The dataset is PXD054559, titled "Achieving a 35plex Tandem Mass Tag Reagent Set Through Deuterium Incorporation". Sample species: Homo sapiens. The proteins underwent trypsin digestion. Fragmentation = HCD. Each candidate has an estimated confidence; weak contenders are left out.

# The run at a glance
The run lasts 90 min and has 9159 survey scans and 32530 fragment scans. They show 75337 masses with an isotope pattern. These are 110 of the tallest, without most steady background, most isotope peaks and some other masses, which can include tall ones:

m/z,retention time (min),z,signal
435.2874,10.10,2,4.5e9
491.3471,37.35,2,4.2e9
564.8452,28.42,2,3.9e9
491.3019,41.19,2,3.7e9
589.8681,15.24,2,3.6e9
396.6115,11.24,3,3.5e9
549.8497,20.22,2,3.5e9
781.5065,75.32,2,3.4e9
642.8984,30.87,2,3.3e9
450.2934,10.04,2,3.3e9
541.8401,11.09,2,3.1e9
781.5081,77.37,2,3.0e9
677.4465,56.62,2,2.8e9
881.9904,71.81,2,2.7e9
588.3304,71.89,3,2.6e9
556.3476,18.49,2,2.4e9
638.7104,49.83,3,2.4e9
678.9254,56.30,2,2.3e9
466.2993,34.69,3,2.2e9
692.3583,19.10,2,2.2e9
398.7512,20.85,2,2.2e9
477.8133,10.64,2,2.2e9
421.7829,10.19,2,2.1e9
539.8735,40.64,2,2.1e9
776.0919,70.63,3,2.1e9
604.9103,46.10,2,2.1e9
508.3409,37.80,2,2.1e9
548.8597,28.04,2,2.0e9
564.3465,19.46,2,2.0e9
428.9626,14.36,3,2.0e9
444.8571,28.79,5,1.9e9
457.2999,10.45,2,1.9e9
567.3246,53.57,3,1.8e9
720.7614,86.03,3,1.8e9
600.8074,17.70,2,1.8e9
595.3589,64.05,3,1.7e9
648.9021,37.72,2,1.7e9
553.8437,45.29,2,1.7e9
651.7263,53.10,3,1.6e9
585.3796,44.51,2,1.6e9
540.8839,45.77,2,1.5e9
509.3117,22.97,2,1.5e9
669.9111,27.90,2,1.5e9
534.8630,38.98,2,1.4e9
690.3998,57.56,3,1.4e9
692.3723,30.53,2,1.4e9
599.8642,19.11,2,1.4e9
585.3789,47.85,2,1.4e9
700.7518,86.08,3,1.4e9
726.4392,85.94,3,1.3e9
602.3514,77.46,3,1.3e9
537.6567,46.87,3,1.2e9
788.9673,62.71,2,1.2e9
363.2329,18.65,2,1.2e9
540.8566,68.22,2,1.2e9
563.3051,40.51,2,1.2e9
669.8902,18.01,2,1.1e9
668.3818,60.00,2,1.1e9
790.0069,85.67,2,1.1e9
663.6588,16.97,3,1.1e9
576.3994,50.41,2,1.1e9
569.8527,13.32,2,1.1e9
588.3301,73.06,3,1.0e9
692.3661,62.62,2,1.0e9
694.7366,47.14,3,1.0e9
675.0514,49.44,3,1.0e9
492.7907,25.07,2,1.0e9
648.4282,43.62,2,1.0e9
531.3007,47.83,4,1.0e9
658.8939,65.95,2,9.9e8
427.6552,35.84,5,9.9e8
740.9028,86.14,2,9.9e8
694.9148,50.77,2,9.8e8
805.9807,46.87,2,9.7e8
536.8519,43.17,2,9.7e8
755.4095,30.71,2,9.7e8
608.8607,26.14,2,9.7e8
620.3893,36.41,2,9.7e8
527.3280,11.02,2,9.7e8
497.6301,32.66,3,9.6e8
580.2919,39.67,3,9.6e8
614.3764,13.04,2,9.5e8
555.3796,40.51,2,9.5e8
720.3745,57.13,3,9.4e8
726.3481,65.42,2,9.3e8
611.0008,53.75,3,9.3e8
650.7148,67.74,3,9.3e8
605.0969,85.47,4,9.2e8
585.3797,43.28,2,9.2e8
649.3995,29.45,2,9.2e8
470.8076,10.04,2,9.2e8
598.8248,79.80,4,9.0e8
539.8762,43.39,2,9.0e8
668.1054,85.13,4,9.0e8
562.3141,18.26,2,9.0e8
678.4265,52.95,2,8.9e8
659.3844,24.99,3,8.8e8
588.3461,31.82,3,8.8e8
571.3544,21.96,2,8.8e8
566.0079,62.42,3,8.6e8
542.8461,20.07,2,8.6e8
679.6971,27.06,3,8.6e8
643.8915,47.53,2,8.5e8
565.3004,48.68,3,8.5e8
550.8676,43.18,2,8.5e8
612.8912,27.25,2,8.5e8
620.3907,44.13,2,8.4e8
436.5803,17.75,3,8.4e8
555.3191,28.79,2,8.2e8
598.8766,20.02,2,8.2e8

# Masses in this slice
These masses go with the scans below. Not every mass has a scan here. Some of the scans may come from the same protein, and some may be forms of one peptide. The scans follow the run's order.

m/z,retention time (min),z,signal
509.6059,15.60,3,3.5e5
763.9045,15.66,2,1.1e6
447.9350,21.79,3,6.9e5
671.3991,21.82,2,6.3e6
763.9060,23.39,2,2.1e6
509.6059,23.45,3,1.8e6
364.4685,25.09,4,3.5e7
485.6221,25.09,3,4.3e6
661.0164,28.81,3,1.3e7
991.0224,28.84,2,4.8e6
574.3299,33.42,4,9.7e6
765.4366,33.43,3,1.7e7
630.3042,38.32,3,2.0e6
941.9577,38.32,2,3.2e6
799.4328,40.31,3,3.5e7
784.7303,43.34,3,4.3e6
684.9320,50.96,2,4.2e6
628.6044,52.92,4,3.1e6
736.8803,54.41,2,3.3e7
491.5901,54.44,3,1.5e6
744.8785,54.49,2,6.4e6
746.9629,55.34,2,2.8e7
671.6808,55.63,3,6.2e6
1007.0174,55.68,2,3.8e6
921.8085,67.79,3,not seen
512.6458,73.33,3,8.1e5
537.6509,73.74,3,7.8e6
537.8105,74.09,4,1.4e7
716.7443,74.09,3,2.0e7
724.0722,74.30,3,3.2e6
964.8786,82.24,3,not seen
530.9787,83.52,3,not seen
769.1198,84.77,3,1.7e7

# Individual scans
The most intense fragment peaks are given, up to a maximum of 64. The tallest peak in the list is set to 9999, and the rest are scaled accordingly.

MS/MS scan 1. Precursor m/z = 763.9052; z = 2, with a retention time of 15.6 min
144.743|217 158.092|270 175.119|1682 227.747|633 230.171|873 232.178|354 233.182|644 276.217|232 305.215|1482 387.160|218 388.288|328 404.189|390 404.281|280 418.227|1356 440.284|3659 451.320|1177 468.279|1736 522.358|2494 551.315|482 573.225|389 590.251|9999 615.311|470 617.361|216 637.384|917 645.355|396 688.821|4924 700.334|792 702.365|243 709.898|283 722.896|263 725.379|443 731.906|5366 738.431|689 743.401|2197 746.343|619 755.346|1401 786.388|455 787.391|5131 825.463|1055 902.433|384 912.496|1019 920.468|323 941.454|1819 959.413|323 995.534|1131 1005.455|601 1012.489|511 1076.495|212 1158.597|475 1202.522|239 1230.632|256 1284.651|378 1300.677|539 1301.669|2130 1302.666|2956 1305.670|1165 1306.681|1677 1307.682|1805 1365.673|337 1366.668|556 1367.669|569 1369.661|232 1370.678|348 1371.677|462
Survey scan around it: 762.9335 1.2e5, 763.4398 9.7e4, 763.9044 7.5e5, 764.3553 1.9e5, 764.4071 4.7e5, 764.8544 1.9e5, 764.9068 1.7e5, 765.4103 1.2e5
Proposed sequence: [TMTpro]-YM[Oxidation]SSTDAK[TMTpro]
Conf.: almost certain, 99%
From: Protein unc-45 homolog A (UNC45A, Q9H3U1)
Fragment assignments:
  451.320 y1
  522.358 y2
  637.384 y3
  738.431 y4
  825.463 y5
  912.496 y6
  468.279 b1
  615.311 b2
  1005.455 b6
  1076.495 b7
  995.534 y7-CH4SO
  551.315 b2-CH4SO
  725.379 b4-CH4SO
  941.454 b6-CH4SO
  1012.489 b7-CH4SO
  440.284 a1
  731.906 precursor-CH4SO^2+
  305.215 cleaved tag

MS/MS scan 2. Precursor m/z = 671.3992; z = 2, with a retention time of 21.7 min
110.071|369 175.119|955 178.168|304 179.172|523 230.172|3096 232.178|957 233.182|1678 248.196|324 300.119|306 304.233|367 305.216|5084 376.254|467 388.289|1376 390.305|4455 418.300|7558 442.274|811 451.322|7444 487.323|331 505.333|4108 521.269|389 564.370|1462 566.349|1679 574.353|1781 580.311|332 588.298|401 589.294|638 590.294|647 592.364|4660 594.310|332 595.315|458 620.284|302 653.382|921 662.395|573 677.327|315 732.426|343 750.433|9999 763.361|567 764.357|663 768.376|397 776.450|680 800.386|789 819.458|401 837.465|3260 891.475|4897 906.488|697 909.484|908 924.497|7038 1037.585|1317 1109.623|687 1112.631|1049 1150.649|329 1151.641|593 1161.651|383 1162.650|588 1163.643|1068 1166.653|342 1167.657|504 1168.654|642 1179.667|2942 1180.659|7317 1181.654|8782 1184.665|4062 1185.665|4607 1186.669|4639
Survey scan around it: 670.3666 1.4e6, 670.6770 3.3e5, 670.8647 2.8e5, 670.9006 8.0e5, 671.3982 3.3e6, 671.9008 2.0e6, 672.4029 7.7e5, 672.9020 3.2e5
Proposed sequence: [TMTpro]-ISSPSDK[TMTpro]
Conf.: almost certain, 99%
From: Histone-lysine N-methyltransferase NSD2 (NSD2, O96028)
Fragment assignments:
  451.322 y1
  566.349 y2
  653.382 y3
  750.433 y4
  837.465 y5
  924.497 y6
  418.300 b1
  505.333 b2
  592.364 b3
  776.450 b5
  891.475 b6
  732.426 y4-H2O
  819.458 y5-H2O
  906.488 y6-H2O
  487.323 b2-H2O
  574.353 b3-H2O
  390.305 a1
  564.370 a3
  662.395 precursor-H2O^2+
  300.119 PSD internal
  305.216 cleaved tag

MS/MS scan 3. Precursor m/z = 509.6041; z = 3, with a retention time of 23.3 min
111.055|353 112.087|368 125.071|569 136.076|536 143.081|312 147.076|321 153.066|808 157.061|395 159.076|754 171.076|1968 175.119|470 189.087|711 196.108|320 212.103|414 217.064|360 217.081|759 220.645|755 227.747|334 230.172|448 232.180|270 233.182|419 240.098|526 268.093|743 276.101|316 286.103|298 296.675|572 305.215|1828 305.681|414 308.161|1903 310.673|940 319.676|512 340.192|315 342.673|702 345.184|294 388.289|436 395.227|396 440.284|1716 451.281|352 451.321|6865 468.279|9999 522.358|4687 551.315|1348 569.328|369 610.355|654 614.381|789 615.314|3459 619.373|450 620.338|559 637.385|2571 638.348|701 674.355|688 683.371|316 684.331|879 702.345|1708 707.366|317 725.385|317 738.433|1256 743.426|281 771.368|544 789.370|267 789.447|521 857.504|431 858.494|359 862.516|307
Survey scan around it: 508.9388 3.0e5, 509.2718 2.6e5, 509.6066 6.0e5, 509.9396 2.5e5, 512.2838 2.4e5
The same neutral mass as scan 1, in a different charge state, but 8 min later. Recurring here: scan 1's b1, b2, y1, y2, y3 and y4.
Proposed sequence: [TMTpro]-YM[Oxidation]SSTDAK[TMTpro]
Conf.: almost certain, 99%
From: Protein unc-45 homolog A (UNC45A, Q9H3U1)
Fragment assignments:
  451.321 y1
  522.358 y2
  637.385 y3
  738.433 y4
  468.279 b1
  615.314 b2
  702.345 b3
  619.373 y3-H2O
  551.315 b2-CH4SO
  638.348 b3-CH4SO
  684.331 b3-H2O
  725.385 b4-CH4SO
  771.368 b4-H2O
  440.284 a1
  674.355 a3
  171.076 ST-H2O internal
  189.087 ST internal
  217.081 TD internal
  136.076 immonium Y
  305.215 cleaved tag

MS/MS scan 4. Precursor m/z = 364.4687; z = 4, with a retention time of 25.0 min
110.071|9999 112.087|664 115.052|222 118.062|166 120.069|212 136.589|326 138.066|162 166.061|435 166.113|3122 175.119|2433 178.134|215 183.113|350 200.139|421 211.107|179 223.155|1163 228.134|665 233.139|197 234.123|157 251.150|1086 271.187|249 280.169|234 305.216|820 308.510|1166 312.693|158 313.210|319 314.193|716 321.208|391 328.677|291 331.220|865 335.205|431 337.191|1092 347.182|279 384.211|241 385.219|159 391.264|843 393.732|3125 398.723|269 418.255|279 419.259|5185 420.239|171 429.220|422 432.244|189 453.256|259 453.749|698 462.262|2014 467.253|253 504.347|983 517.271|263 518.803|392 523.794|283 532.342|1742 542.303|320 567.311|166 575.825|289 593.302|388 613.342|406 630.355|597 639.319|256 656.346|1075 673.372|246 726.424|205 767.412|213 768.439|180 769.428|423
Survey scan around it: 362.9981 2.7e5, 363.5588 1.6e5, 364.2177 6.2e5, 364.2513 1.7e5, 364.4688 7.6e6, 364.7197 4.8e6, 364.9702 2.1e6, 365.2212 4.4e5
Proposed sequence: [TMTpro]-NIHLNLDRR
Conf.: almost certain, 99%
From: RNA-binding protein 8A (RBM8A, Q9Y5S9)
Fragment assignments:
  175.119 y1
  331.220 y2
  166.113 y2^2+
  280.169 y4^2+
  673.372 y5
  337.191 y5^2+
  393.732 y6^2+
  462.262 y7^2+
  308.510 y7^3+
  518.803 y8^2+
  419.259 b1
  532.342 b2
  335.205 b3^2+
  313.210 y2-H2O
  314.193 y2-NH3
  429.220 y3-NH3
  542.303 y4-NH3
  656.346 y5-NH3
  328.677 y5-NH3^2+
  769.428 y6-NH3
  385.219 y6-NH3^2+
  453.256 y7-H2O^2+
  453.749 y7-NH3^2+
  391.264 a1
  504.347 a2
  200.139 LN-CO internal
  223.155 IH-CO internal
  228.134 LN internal
  251.150 IH internal
  110.071 immonium H
  112.087 immonium R-NH3
  305.216 cleaved tag

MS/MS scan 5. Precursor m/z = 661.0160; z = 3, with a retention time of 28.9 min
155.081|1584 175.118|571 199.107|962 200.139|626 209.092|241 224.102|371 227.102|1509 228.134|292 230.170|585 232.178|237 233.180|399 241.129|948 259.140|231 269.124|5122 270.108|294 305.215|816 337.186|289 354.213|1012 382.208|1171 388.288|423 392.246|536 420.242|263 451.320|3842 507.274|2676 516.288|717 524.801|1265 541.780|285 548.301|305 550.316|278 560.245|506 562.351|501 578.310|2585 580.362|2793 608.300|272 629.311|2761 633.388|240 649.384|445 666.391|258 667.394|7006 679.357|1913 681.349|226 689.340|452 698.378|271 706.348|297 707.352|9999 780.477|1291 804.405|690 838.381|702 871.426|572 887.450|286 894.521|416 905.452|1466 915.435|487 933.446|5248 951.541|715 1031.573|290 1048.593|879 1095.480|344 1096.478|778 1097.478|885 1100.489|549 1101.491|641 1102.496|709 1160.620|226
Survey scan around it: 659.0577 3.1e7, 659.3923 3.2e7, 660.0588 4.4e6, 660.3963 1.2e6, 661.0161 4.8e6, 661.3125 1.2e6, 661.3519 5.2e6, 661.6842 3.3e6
Proposed sequence: [TMTpro]-SDAEPEPGNLSEK[TMTpro]
Conf.: almost certain, 99%
From: Signal-induced proliferation-associated protein 1 (SIPA1, Q96FS4)
Fragment assignments:
  451.320 y1
  580.362 y2
  667.394 y3
  780.477 y4
  894.521 y5
  951.541 y6
  1048.593 y7
  524.801 y7^2+
  392.246 b1
  507.274 b2
  578.310 b3
  707.352 b4
  804.405 b5
  933.446 b6
  562.351 y2-H2O
  649.384 y3-H2O
  1031.573 y7-NH3
  516.288 y7-NH3^2+
  1160.620 y8-NH3
  689.340 b4-H2O
  915.435 b6-H2O
  550.316 a3
  679.357 a4
  905.452 a6
  155.081 PG internal
  199.107 EP-CO internal
  200.139 NL-CO internal
  209.092 EP-H2O internal
  227.102 EP internal
  228.134 NL internal
  269.124 PGN internal
  382.208 PGNL internal
  608.300 PEPGNL internal
  305.215 cleaved tag

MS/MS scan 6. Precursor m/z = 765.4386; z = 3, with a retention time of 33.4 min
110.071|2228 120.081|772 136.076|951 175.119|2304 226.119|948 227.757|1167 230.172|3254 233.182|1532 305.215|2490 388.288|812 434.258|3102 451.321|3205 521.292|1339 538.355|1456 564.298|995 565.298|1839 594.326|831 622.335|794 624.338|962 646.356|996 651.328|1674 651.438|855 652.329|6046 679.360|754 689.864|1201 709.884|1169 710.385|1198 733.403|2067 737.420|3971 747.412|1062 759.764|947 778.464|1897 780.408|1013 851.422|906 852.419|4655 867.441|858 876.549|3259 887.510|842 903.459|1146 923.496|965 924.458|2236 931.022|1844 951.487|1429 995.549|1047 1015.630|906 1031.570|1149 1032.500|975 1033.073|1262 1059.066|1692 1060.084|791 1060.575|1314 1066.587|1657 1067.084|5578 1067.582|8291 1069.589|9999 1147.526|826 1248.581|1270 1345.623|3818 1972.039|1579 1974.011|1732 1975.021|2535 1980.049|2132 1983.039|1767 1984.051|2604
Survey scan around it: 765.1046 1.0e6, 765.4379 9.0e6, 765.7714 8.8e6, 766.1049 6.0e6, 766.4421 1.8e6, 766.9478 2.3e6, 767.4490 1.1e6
Proposed sequence: [TMTpro]-ESTGTSGPLQRPQLSK[TMTpro]
Conf.: almost certain, 99%
From: Non-homologous end-joining factor 1 (NHEJ1, Q9H9Q4)
Fragment assignments:
  451.321 y1
  538.355 y2
  651.438 y3
  876.549 y5
  887.510 y14^2+
  931.022 y15^2+
  434.258 b1
  521.292 b2
  622.335 b3
  679.360 b4
  780.408 b5
  867.441 b6
  924.458 b7
  709.884 b11^2+
  1015.630 y6-NH3
  759.764 precursor-NH3^3+
  305.215 cleaved tag
  710.385 b11^2+ isotope

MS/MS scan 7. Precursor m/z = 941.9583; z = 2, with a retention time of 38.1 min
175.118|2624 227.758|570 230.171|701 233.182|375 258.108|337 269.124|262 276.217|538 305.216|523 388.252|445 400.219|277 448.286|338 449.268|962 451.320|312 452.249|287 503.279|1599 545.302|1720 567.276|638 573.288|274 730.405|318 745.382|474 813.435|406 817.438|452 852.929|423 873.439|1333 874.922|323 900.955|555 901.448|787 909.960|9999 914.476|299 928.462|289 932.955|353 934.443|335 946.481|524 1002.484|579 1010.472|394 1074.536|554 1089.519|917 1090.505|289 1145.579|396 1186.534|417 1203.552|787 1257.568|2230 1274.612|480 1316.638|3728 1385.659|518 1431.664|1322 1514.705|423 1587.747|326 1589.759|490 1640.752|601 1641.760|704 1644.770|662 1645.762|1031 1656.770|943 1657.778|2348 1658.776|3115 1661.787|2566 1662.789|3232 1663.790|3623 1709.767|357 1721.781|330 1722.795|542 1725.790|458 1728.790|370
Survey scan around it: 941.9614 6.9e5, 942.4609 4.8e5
Proposed sequence: [TMTpro]-M[Oxidation]DLNSEQAEQLER
Conf.: almost certain, 99%
From: Protein FAM98B (FAM98B, Q52LJ0)
Fragment assignments:
  175.118 y1
  545.302 y4
  745.382 y6
  873.439 y7
  1002.484 y8
  1089.519 y9
  1203.552 y10
  1316.638 y11
  1431.664 y12
  452.249 b1
  567.276 b2
  1010.472 b6
  400.219 y3-NH3
  1186.534 y10-NH3
  503.279 b2-CH4SO
  730.405 b4-CH4SO
  817.438 b5-CH4SO
  946.481 b6-CH4SO
  1074.536 b7-CH4SO
  1145.579 b8-CH4SO
  1274.612 b9-CH4SO
  909.960 precursor-CH4SO^2+
  932.955 precursor-H2O^2+
  305.216 cleaved tag

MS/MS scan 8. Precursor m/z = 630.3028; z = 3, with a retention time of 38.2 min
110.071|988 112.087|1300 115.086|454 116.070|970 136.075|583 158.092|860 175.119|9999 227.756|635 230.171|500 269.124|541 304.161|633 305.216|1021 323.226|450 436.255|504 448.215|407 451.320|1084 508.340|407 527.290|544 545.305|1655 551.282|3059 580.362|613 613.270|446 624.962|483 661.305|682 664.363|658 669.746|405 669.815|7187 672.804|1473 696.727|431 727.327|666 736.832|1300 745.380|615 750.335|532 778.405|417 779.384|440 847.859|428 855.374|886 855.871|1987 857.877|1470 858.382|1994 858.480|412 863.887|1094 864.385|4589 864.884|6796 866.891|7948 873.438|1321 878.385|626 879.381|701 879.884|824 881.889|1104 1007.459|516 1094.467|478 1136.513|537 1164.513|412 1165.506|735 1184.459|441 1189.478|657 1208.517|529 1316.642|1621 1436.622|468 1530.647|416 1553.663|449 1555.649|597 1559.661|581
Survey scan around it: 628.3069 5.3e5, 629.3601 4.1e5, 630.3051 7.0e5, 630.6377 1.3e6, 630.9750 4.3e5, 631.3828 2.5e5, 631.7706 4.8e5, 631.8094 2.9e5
Against scan 7, the neutral mass is about 5.98 Da heavier. Recurring here: that scan's y1, y4, y6 and y7.
Proposed sequence: [TMTpro]-MDLNSEQAEQLER and a sodium ion in place of a proton (+21.982 Da), position not fixed by the fragments
Conf.: highly likely, 90%
From: Protein FAM98B (FAM98B, Q52LJ0)
Fragment assignments:
  175.119 y1
  304.161 y2
  545.305 y4
  745.380 y6
  873.438 y7
  613.270 y10^2+
  669.815 y11^2+
  727.327 y12^2+
  436.255 b1
  551.282 b2
  664.363 b3
  778.405 b4
  158.092 y1-NH3
  527.290 y4-H2O
  1094.467 y9-NH3
  1208.517 y10-NH3
  661.305 y11-NH3^2+
  1436.622 y12-NH3
  112.087 immonium R-NH3
  305.216 cleaved tag

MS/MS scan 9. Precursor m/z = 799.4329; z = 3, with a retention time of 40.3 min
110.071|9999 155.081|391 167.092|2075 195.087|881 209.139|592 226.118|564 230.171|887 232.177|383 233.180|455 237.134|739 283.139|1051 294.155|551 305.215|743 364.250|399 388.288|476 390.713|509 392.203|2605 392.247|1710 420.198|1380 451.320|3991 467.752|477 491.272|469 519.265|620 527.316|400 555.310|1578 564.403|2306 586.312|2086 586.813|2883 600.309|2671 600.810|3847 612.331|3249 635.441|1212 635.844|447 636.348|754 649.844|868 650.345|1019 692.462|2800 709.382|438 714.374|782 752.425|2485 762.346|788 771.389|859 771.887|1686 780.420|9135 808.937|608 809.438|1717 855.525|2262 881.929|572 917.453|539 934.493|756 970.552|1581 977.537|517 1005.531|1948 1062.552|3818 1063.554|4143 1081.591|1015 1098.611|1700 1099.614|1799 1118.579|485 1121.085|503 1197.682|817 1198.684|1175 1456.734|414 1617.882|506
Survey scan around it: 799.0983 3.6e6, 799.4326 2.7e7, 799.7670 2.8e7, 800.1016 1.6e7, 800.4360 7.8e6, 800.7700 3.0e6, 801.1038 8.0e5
Proposed sequence: [TMTpro]-SYGPAPGAGHVQDYGALK[TMTpro]
Conf.: almost certain, 99%
From: a variant or close relative of Aminoacyl tRNA synthase complex-interacting multifunctional protein 2 (AIMP2, Q13155)
Fragment assignments:
  451.320 y1
  564.403 y2
  635.441 y3
  692.462 y4
  855.525 y5
  970.552 y6
  1098.611 y7
  1197.682 y8
  808.937 y13^2+
  392.247 b1
  555.310 b2
  612.331 b3
  709.382 b4
  780.420 b5
  934.493 b7
  1005.531 b8
  1062.552 b9
  600.309 b10^2+
  649.844 b11^2+
  771.389 b13^2+
  1081.591 y7-NH3
  364.250 a1
  527.316 a2
  752.425 a5
  977.537 a8
  155.081 GP internal
  167.092 GH-CO internal
  195.087 GH internal
  209.139 HV-CO internal
  226.118 GPA internal
  237.134 HV internal
  283.139 PGAG internal
  294.155 GHV internal
  420.198 PGAGH internal
  519.265 PGAGHV internal
  110.071 immonium H
  305.215 cleaved tag
  600.810 b10^2+ isotope
  650.345 b11^2+ isotope
  1063.554 b9 isotope
  1099.614 y7 isotope
  1198.684 y8 isotope

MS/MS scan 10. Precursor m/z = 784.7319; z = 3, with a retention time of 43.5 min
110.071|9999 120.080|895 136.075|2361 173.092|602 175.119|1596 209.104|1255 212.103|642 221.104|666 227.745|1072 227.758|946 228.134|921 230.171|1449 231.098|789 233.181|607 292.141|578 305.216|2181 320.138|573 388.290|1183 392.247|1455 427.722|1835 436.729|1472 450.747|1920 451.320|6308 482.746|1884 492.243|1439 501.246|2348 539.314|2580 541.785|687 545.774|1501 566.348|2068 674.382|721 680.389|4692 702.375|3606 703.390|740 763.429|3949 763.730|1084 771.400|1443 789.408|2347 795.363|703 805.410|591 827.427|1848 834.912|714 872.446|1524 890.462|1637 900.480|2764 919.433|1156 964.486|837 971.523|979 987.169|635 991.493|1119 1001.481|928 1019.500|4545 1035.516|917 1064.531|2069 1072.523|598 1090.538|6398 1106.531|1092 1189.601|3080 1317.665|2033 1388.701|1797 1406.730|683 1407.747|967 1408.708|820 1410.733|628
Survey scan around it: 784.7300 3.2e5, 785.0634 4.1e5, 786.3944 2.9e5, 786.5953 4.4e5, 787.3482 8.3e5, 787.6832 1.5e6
Proposed sequence: [TMTpro]-SFYSTEAVQAHM[Oxidation]NDK[TMTpro]
Conf.: almost certain, 99%
From: Cytoplasmic 60S subunit biogenesis factor ZNF622 (ZNF622, Q969S3)
Fragment assignments:
  451.320 y1
  566.348 y2
  680.389 y3
  827.427 y4
  964.486 y5
  482.746 y5^2+
  1035.516 y6
  392.247 b1
  539.314 b2
  702.375 b3
  789.408 b4
  890.462 b5
  1019.500 b6
  1090.538 b7
  1189.601 b8
  1317.665 b9
  1388.701 b10
  763.429 y4-CH4SO
  900.480 y5-CH4SO
  450.747 y5-CH4SO^2+
  971.523 y6-CH4SO
  771.400 b4-H2O
  872.446 b5-H2O
  1001.481 b6-H2O
  1072.523 b7-H2O
  674.382 a3
  209.104 AH internal
  228.134 VQ internal
  231.098 TE internal
  110.071 immonium H
  120.080 immonium F
  136.075 immonium Y
  305.216 cleaved tag

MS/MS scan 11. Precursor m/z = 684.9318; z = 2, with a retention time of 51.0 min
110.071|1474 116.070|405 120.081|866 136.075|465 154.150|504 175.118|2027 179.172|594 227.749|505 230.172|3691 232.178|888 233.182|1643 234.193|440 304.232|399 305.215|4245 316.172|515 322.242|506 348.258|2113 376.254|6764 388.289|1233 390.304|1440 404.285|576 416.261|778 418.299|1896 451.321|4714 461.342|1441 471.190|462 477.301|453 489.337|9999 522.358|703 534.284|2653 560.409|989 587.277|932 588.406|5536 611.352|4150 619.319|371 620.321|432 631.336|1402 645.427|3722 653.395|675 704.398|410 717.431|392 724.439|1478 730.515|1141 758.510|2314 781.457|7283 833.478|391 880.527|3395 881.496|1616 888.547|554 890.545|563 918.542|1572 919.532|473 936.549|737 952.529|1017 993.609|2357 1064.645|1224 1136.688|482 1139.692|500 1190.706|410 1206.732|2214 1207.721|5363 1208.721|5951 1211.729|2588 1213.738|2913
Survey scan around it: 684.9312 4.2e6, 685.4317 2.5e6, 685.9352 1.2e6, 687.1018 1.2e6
Proposed sequence: [TMTpro]-ALVGLC[Carbamidomethyl]K[TMTpro]
Conf.: almost certain, 99%
From: Protein unc-45 homolog A (UNC45A, Q9H3U1)
Fragment assignments:
  451.321 y1
  611.352 y2
  724.439 y3
  781.457 y4
  880.527 y5
  993.609 y6
  376.254 b1
  489.337 b2
  588.406 b3
  645.427 b4
  758.510 b5
  918.542 b6
  348.258 a1
  461.342 a2
  560.409 a3
  730.515 a5
  890.545 a6
  305.215 cleaved tag
Likely also present: [TMTpro]-IAPMMAK[TMTpro]/2 at m/z 685.41, with y2 522.358, y3 653.395, b4 717.431, y5 881.496, y6 952.529

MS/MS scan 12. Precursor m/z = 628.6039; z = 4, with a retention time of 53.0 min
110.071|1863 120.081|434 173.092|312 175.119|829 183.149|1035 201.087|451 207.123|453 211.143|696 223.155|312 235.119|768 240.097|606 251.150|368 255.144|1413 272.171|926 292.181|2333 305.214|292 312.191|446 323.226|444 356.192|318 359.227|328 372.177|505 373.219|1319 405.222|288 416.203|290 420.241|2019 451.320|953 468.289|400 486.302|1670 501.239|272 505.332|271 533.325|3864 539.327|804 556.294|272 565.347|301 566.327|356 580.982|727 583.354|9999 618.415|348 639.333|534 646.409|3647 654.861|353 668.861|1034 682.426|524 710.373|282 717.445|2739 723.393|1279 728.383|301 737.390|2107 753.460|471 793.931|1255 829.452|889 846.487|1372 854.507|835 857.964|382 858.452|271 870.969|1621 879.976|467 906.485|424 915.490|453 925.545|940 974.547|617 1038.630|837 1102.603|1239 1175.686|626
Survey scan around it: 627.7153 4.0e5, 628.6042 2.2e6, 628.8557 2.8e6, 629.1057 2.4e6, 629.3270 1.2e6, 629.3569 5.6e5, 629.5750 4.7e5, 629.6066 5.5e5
Proposed sequence: [TMTpro]-DLLAEQQPHHLATAVPLTPR
Conf.: almost certain, 99%
From: Endonuclease/exonuclease/phosphatase family domain-containing protein 1 (EEPD1, Q7L9B9)
Fragment assignments:
  175.119 y1
  272.171 y2
  373.219 y3
  486.302 y4
  583.354 y5
  292.181 y5^2+
  682.426 y6
  753.460 y7
  854.507 y8
  925.545 y9
  1038.630 y10
  1175.686 y11
  420.241 b1
  533.325 b2
  646.409 b3
  717.445 b4
  846.487 b5
  974.547 b6
  1102.603 b7
  668.861 b9^2+
  737.390 b10^2+
  793.931 b11^2+
  829.452 b12^2+
  879.976 b13^2+
  915.490 b14^2+
  255.144 y2-NH3
  356.192 y3-NH3
  468.289 y4-H2O
  565.347 y5-H2O
  566.327 y5-NH3
  728.383 b10-H2O^2+
  870.969 b13-H2O^2+
  906.485 b14-H2O^2+
  505.332 a2
  618.415 a3
  173.092 AT internal
  183.149 PL-CO internal
  201.087 AE internal
  207.123 PH-CO internal
  211.143 PL internal
  223.155 HL-CO internal
  235.119 PH internal
  251.150 HL internal
  312.191 PLT internal
  372.177 PHH internal
  556.294 PHHLA internal
  110.071 immonium H
  305.214 cleaved tag

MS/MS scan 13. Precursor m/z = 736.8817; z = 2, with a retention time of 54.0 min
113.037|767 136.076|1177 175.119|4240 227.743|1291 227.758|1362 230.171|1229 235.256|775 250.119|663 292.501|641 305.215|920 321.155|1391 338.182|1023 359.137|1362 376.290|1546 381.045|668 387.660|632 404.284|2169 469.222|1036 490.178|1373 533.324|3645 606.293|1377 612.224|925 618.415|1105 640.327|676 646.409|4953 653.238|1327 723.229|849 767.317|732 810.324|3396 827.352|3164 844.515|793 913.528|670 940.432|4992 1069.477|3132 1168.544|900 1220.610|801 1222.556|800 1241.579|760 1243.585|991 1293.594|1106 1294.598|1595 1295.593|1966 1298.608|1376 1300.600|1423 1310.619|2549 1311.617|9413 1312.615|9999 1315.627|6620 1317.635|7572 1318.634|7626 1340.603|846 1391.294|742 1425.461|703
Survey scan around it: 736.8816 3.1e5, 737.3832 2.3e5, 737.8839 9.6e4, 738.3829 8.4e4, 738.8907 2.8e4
Proposed sequence: [TMTpro]-VELPTC[Carbamidomethyl]MYR
Conf.: almost certain, 99%
From: Aminoacyl tRNA synthase complex-interacting multifunctional protein 2 (AIMP2, Q13155)
Fragment assignments:
  175.119 y1
  338.182 y2
  469.222 y3
  827.352 y6
  940.432 y7
  1069.477 y8
  404.284 b1
  533.324 b2
  646.409 b3
  844.515 b5
  321.155 y2-NH3
  612.224 y4-NH3
  810.324 y6-NH3
  376.290 a1
  618.415 a3
  359.137 PTC[Carbamidomethyl] internal
  490.178 PTC[Carbamidomethyl]M internal
  653.238 PTC[Carbamidomethyl]MY internal
  136.076 immonium Y
  305.215 cleaved tag

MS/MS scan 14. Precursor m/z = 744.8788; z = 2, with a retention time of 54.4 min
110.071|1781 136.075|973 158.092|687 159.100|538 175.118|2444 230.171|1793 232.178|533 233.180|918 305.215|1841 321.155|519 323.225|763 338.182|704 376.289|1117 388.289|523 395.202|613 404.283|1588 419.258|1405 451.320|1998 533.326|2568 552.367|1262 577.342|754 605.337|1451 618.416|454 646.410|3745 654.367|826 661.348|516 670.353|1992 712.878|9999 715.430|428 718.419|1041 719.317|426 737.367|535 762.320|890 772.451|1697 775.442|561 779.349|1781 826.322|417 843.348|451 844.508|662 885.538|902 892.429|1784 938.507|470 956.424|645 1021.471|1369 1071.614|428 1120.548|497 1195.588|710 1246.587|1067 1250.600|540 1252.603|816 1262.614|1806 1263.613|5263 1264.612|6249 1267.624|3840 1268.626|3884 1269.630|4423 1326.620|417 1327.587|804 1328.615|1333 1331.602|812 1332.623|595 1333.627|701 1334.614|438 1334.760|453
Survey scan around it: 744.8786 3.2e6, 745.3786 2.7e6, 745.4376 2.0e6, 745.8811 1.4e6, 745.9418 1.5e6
Compared with scan 13, this peptide measures about 15.99 Da heavier. Recurring here: that scan's b1, b2, b3, b5, y1 and y2. Shifted by that mass: scan 13's y6 to 843.348, y7 to 956.424.
Proposed sequence: [TMTpro]-VELPTC[Carbamidomethyl]M[Oxidation]YR
Conf.: almost certain, 99%
From: Aminoacyl tRNA synthase complex-interacting multifunctional protein 2 (AIMP2, Q13155)
Fragment assignments:
  175.118 y1
  338.182 y2
  843.348 y6
  956.424 y7
  404.283 b1
  533.326 b2
  646.410 b3
  844.508 b5
  158.092 y1-NH3
  321.155 y2-NH3
  779.349 y6-CH4SO
  826.322 y6-NH3
  892.429 y7-CH4SO
  1021.471 y8-CH4SO
  376.289 a1
  618.416 a3
  712.878 precursor-CH4SO^2+
  136.075 immonium Y
  305.215 cleaved tag
Likely also present: [TMTpro]-NWLGYTK[TMTpro]/2 at m/z 745.44, with y1 451.320, y2 552.367, b2 605.337, y3 715.430, b3 718.419, y4 772.451, b4 775.442, y5 885.538, b5 938.507, y6 1071.614

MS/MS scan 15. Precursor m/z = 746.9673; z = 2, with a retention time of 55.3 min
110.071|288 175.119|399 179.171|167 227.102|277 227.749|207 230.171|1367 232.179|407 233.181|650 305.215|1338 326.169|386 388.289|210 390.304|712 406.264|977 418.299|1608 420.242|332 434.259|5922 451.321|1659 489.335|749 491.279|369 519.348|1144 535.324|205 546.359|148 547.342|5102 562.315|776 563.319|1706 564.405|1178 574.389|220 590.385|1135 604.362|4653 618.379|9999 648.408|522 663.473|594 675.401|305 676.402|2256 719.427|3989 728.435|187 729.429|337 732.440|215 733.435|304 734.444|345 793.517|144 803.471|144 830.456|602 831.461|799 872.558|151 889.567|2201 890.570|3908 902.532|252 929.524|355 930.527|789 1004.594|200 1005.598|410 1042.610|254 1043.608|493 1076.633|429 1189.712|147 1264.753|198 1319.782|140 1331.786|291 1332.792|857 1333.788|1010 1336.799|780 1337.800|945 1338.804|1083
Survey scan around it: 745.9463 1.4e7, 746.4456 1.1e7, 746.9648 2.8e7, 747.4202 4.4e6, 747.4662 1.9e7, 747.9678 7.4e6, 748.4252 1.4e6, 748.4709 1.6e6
Proposed sequence: [TMTpro]-LADPEVLK[TMTpro]
Conf.: almost certain, 99%
From: CCR4-NOT transcription complex subunit 4 (CNOT4, O95628)
Fragment assignments:
  451.321 y1
  564.405 y2
  663.473 y3
  889.567 y5
  1004.594 y6
  418.299 b1
  489.335 b2
  604.362 b3
  830.456 b5
  929.524 b6
  1042.610 b7
  390.304 a1
  326.169 PEV internal
  305.215 cleaved tag

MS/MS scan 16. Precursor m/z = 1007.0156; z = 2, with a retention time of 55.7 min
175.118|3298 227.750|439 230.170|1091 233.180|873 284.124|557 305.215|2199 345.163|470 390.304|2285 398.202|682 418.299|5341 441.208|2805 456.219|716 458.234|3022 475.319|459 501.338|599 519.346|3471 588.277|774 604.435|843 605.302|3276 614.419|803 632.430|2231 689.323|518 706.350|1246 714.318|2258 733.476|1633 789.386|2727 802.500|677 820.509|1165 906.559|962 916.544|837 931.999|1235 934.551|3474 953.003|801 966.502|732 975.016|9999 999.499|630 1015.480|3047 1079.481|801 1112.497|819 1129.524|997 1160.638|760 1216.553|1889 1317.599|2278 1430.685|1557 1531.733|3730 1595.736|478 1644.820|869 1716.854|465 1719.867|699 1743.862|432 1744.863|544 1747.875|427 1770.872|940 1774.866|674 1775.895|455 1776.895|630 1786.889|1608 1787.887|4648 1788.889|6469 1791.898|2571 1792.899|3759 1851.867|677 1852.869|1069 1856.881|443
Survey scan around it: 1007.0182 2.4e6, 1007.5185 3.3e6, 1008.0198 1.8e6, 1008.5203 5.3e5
Proposed sequence: [TMTpro]-LTITSNPEM[Oxidation]TFPGER
Conf.: almost certain, 99%
From: Protein unc-45 homolog A (UNC45A, Q9H3U1)
Fragment assignments:
  175.118 y1
  458.234 y4
  605.302 y5
  706.350 y6
  1079.481 y9
  1595.736 y14
  418.299 b1
  519.346 b2
  632.430 b3
  733.476 b4
  820.509 b5
  934.551 b6
  1160.638 b8
  441.208 y4-NH3
  588.277 y5-NH3
  689.323 y6-NH3
  789.386 y7-CH4SO
  1015.480 y9-CH4SO
  1129.524 y10-CH4SO
  1216.553 y11-CH4SO
  1317.599 y12-CH4SO
  1430.685 y13-CH4SO
  1531.733 y14-CH4SO
  501.338 b2-H2O
  614.419 b3-H2O
  802.500 b5-H2O
  916.544 b6-H2O
  390.304 a1
  604.435 a3
  906.559 a6
  975.016 precursor-CH4SO^2+
  284.124 PGE internal
  305.215 cleaved tag

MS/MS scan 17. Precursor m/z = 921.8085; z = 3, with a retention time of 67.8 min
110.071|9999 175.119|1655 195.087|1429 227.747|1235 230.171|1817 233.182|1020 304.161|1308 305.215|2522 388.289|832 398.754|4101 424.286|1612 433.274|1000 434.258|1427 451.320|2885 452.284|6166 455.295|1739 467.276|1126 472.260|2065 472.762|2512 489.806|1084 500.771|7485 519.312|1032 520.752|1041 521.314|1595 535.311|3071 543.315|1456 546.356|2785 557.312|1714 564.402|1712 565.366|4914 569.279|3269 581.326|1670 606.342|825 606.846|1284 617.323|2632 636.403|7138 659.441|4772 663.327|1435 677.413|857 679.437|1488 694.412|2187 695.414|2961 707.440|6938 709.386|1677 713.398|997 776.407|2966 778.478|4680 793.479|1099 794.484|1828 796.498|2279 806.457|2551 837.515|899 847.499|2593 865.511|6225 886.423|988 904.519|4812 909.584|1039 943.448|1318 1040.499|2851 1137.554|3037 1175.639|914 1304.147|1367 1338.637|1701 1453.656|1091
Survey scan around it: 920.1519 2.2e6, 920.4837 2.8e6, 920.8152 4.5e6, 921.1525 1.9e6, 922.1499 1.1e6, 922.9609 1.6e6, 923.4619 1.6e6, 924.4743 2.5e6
Proposed sequence: [TMTpro]-QLLHLC[Carbamidomethyl]LQDGGSPPGPGDLAEER
Conf.: almost certain, 99%
From: Signal-induced proliferation-associated protein 1 (SIPA1, Q96FS4)
Fragment assignments:
  175.119 y1
  304.161 y2
  617.323 y5
  886.423 y8
  943.448 y9
  1040.499 y10
  520.752 y10^2+
  1137.554 y11
  569.279 y11^2+
  1338.637 y14
  1453.656 y15
  433.274 b1
  546.356 b2
  659.441 b3
  796.498 b4
  398.754 b4^2+
  909.584 b5
  455.295 b5^2+
  535.311 b6^2+
  713.398 b9^2+
  110.071 immonium H
  305.215 cleaved tag

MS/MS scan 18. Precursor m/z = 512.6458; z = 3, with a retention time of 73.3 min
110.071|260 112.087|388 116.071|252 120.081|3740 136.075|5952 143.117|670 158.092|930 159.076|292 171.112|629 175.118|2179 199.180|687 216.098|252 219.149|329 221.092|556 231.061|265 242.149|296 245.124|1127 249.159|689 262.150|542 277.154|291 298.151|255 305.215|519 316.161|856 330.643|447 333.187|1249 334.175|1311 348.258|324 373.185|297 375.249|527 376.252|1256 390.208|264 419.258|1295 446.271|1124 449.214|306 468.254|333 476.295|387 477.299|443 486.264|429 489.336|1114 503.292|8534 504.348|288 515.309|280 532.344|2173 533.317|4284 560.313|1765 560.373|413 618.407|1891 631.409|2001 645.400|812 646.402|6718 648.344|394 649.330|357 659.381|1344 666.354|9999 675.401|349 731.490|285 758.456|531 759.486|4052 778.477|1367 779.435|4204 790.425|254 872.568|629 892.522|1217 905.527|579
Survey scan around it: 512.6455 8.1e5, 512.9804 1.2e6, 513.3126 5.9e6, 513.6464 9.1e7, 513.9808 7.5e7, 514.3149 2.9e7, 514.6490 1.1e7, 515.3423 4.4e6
Proposed sequence: [TMTpro]-NLVFVVGLSQR
Conf.: highly likely, 90%
Other possibilities: [TMTpro]-NLVFVVGLQSR, less likely, 10%
The peaks leave doubt about the order of one residue pair.
From: CCR4-NOT transcription complex subunit 4 (CNOT4, O95628)
Fragment assignments (best match):
  175.118 y1
  390.208 y3
  503.292 y4
  560.313 y5
  659.381 y6
  758.456 y7
  905.527 y8
  419.258 b1
  532.344 b2
  631.409 b3
  778.477 b4
  158.092 y1-NH3
  373.185 y3-NH3
  486.264 y4-NH3
  515.309 b2-NH3
  504.348 a2
  112.087 immonium R-NH3
  120.081 immonium F
  305.215 cleaved tag

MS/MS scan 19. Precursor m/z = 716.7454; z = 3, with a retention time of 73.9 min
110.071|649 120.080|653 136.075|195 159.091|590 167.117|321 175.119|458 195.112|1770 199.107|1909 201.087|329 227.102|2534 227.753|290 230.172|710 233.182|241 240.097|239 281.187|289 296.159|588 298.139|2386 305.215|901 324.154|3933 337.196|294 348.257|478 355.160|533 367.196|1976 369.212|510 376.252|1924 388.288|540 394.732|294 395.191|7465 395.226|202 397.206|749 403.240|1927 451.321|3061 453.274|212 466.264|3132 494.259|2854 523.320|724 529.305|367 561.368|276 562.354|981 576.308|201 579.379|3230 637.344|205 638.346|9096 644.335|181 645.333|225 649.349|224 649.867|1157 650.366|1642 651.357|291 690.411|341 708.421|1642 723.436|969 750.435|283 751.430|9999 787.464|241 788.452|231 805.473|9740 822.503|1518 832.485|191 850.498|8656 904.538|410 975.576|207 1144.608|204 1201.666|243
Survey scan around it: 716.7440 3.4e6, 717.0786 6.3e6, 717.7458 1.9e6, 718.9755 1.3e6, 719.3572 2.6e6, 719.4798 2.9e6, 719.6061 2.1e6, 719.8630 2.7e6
Proposed sequence: [TMTpro]-AFDLVPPEAVPEQK[TMTpro]
Conf.: almost certain, 99%
From: Phosphopentomutase (PGM2, Q96G03)
Fragment assignments:
  451.321 y1
  579.379 y2
  708.421 y3
  805.473 y4
  403.240 y4^2+
  904.538 y5
  975.576 y6
  1201.666 y8
  649.867 y9^2+
  376.252 b1
  523.320 b2
  638.346 b3
  751.430 b4
  850.498 b5
  561.368 y2-H2O
  562.354 y2-NH3
  690.411 y3-H2O
  787.464 y4-H2O
  788.452 y4-NH3
  832.485 b5-H2O
  348.257 a1
  723.436 a4
  822.503 a5
  167.117 PP-CO internal
  195.112 PP internal
  199.107 PE-CO internal
  201.087 EA internal
  227.102 PE internal
  298.139 PEA internal
  324.154 PPE internal
  355.160 PEQ internal
  395.191 PPEA internal
  397.206 PEAV internal
  494.259 PPEAV internal
  120.080 immonium F
  305.215 cleaved tag
  650.366 y9^2+ isotope

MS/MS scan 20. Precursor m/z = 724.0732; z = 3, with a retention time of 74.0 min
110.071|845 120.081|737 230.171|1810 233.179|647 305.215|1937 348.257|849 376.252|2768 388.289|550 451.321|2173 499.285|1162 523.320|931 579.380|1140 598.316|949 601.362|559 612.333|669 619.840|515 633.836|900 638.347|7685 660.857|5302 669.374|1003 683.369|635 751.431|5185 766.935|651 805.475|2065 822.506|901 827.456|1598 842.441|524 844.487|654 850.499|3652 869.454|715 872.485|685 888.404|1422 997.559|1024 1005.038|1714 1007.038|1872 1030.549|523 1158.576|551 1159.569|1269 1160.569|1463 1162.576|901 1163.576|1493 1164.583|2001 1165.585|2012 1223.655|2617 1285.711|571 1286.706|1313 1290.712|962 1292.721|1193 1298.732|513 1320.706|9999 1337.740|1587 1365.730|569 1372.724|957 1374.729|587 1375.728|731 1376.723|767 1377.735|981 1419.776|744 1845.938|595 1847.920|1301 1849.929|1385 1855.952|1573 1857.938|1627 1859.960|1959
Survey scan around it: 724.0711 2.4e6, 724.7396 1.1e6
Proposed sequence: no reliable match

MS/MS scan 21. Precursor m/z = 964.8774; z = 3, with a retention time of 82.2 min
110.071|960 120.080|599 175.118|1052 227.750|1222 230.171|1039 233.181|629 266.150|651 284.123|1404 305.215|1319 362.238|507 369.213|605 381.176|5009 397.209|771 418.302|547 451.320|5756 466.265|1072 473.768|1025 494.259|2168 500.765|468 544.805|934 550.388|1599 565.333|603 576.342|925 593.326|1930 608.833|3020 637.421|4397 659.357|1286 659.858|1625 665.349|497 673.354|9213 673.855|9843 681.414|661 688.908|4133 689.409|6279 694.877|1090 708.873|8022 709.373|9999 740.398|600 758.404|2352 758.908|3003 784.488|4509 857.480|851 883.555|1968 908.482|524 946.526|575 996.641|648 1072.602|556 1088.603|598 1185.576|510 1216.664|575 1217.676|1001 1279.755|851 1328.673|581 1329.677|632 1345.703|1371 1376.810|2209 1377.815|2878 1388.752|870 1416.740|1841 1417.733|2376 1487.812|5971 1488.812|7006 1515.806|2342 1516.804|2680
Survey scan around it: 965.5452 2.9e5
Proposed sequence: [TMTpro]-RDQLEAAQEAVPPADIVFSVK[TMTpro] at M+1
Conf.: almost certain, 99%
From: Chondroitin sulfate proteoglycan 4 (CSPG4, Q6UVK1)
Fragment assignments:
  451.320 y1
  550.388 y2
  637.421 y3
  784.488 y4
  883.555 y5
  996.641 y6
  1279.755 y9
  1376.810 y10
  688.908 y10^2+
  576.342 b2
  946.526 b5
  473.768 b5^2+
  1088.603 b7
  544.805 b7^2+
  1216.664 b8
  608.833 b8^2+
  1345.703 b9
  673.354 b9^2+
  1416.740 b10
  708.873 b10^2+
  1515.806 b11
  758.404 b11^2+
  1328.673 b9-NH3
  1388.752 a10
  1487.812 a11
  266.150 PPA internal
  284.123 PAD internal
  381.176 PPAD internal
  397.209 EAVP internal
  494.259 PPADI internal
  593.326 PPADIV internal
  120.080 immonium F
  305.215 cleaved tag
  673.855 b9^2+ isotope
  689.409 y10^2+ isotope
  709.373 b10^2+ isotope
  758.908 b11^2+ isotope
  1217.676 b8 isotope
  1329.677 b9-NH3 isotope
  1377.815 y10 isotope
  1417.733 b10 isotope
  1488.812 a11 isotope
  1516.804 b11 isotope

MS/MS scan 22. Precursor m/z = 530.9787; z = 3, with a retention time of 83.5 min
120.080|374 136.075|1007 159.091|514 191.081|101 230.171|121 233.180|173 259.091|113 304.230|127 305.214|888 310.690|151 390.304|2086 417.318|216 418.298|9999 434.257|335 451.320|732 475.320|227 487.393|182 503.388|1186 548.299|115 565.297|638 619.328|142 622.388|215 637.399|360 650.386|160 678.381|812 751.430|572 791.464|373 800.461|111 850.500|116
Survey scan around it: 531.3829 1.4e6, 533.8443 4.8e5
Proposed sequence: [TMTpro]-EMLLYWK[TMTpro]
Conf.: almost certain, 99%
From: Chromatin-remodeling ATPase INO80 (INO80, Q9ULG1)
Fragment assignments:
  451.320 y1
  637.399 y2
  800.461 y3
  434.257 b1
  565.297 b2
  678.381 b3
  791.464 b4
  310.690 y2-NH3^2+
  650.386 a3
  136.075 immonium Y
  159.091 immonium W
  305.214 cleaved tag

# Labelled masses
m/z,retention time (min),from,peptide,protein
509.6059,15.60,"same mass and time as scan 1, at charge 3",[TMTpro]-YM[Oxidation]SSTDAK[TMTpro],UNC45A
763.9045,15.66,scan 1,[TMTpro]-YM[Oxidation]SSTDAK[TMTpro],UNC45A
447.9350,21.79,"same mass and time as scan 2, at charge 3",[TMTpro]-ISSPSDK[TMTpro],NSD2
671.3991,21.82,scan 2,[TMTpro]-ISSPSDK[TMTpro],NSD2
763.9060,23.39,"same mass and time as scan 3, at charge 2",[TMTpro]-YM[Oxidation]SSTDAK[TMTpro],UNC45A
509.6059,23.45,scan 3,[TMTpro]-YM[Oxidation]SSTDAK[TMTpro],UNC45A
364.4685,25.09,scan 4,[TMTpro]-NIHLNLDRR,RBM8A
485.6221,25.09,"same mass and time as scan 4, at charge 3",[TMTpro]-NIHLNLDRR,RBM8A
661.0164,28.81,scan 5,[TMTpro]-SDAEPEPGNLSEK[TMTpro],SIPA1
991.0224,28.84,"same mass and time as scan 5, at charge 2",[TMTpro]-SDAEPEPGNLSEK[TMTpro],SIPA1
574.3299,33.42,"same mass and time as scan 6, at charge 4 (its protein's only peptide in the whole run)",[TMTpro]-ESTGTSGPLQRPQLSK[TMTpro],NHEJ1 (rests on one peptide)
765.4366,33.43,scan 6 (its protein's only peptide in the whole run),[TMTpro]-ESTGTSGPLQRPQLSK[TMTpro],NHEJ1 (rests on one peptide)
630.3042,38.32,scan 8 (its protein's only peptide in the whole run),"[TMTpro]-MDLNSEQAEQLER plus a sodium ion in place of a proton (+21.982 Da), site not determined",FAM98B (rests on one peptide)
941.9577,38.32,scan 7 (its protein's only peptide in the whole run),[TMTpro]-M[Oxidation]DLNSEQAEQLER,FAM98B (rests on one peptide)
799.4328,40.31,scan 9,[TMTpro]-SYGPAPGAGHVQDYGALK[TMTpro],a variant or close relative of AIMP2
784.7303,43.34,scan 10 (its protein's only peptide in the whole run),[TMTpro]-SFYSTEAVQAHM[Oxidation]NDK[TMTpro],ZNF622 (rests on one peptide)
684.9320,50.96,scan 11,[TMTpro]-ALVGLC[Carbamidomethyl]K[TMTpro],UNC45A
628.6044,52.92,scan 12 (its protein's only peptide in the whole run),[TMTpro]-DLLAEQQPHHLATAVPLTPR,EEPD1 (rests on one peptide)
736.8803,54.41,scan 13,[TMTpro]-VELPTC[Carbamidomethyl]MYR,AIMP2
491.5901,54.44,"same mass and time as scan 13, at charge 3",[TMTpro]-VELPTC[Carbamidomethyl]MYR,AIMP2
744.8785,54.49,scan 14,[TMTpro]-VELPTC[Carbamidomethyl]M[Oxidation]YR,AIMP2
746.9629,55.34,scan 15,[TMTpro]-LADPEVLK[TMTpro],CNOT4
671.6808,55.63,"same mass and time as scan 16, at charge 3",[TMTpro]-LTITSNPEM[Oxidation]TFPGER,UNC45A
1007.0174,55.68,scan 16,[TMTpro]-LTITSNPEM[Oxidation]TFPGER,UNC45A
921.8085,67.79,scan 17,[TMTpro]-QLLHLC[Carbamidomethyl]LQDGGSPPGPGDLAEER,SIPA1
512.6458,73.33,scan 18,[TMTpro]-NLVFVVGLSQR,CNOT4
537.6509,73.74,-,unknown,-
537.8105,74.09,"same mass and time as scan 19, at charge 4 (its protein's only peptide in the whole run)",[TMTpro]-AFDLVPPEAVPEQK[TMTpro],PGM2 (rests on one peptide)
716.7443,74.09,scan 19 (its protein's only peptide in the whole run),[TMTpro]-AFDLVPPEAVPEQK[TMTpro],PGM2 (rests on one peptide)
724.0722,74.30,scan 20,unknown,-
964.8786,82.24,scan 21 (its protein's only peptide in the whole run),[TMTpro]-RDQLEAAQEAVPPADIVFSVK[TMTpro] at M+1,CSPG4 (rests on one peptide)
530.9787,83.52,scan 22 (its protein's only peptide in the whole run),[TMTpro]-EMLLYWK[TMTpro],INO80 (rests on one peptide)
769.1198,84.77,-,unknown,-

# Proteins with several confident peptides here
- Scans 1, 3, 11 and 16: 3 peptides of Protein unc-45 homolog A (UNC45A, Q9H3U1). These scans cover residues 145-152, 498-504 and 715-729 of its 944 residues.
- Scans 5 and 17: 2 peptides of Signal-induced proliferation-associated protein 1 (SIPA1, Q96FS4). These scans cover residues 806-828 and 965-977 of its 1042 residues.
- Scans 9, 13 and 14: 2 peptides of Aminoacyl tRNA synthase complex-interacting multifunctional protein 2 (AIMP2, Q13155) or of its close relatives.
- Scans 15 and 18: 2 peptides of CCR4-NOT transcription complex subunit 4 (CNOT4, O95628). These scans cover residues 109-127 of its 575 residues.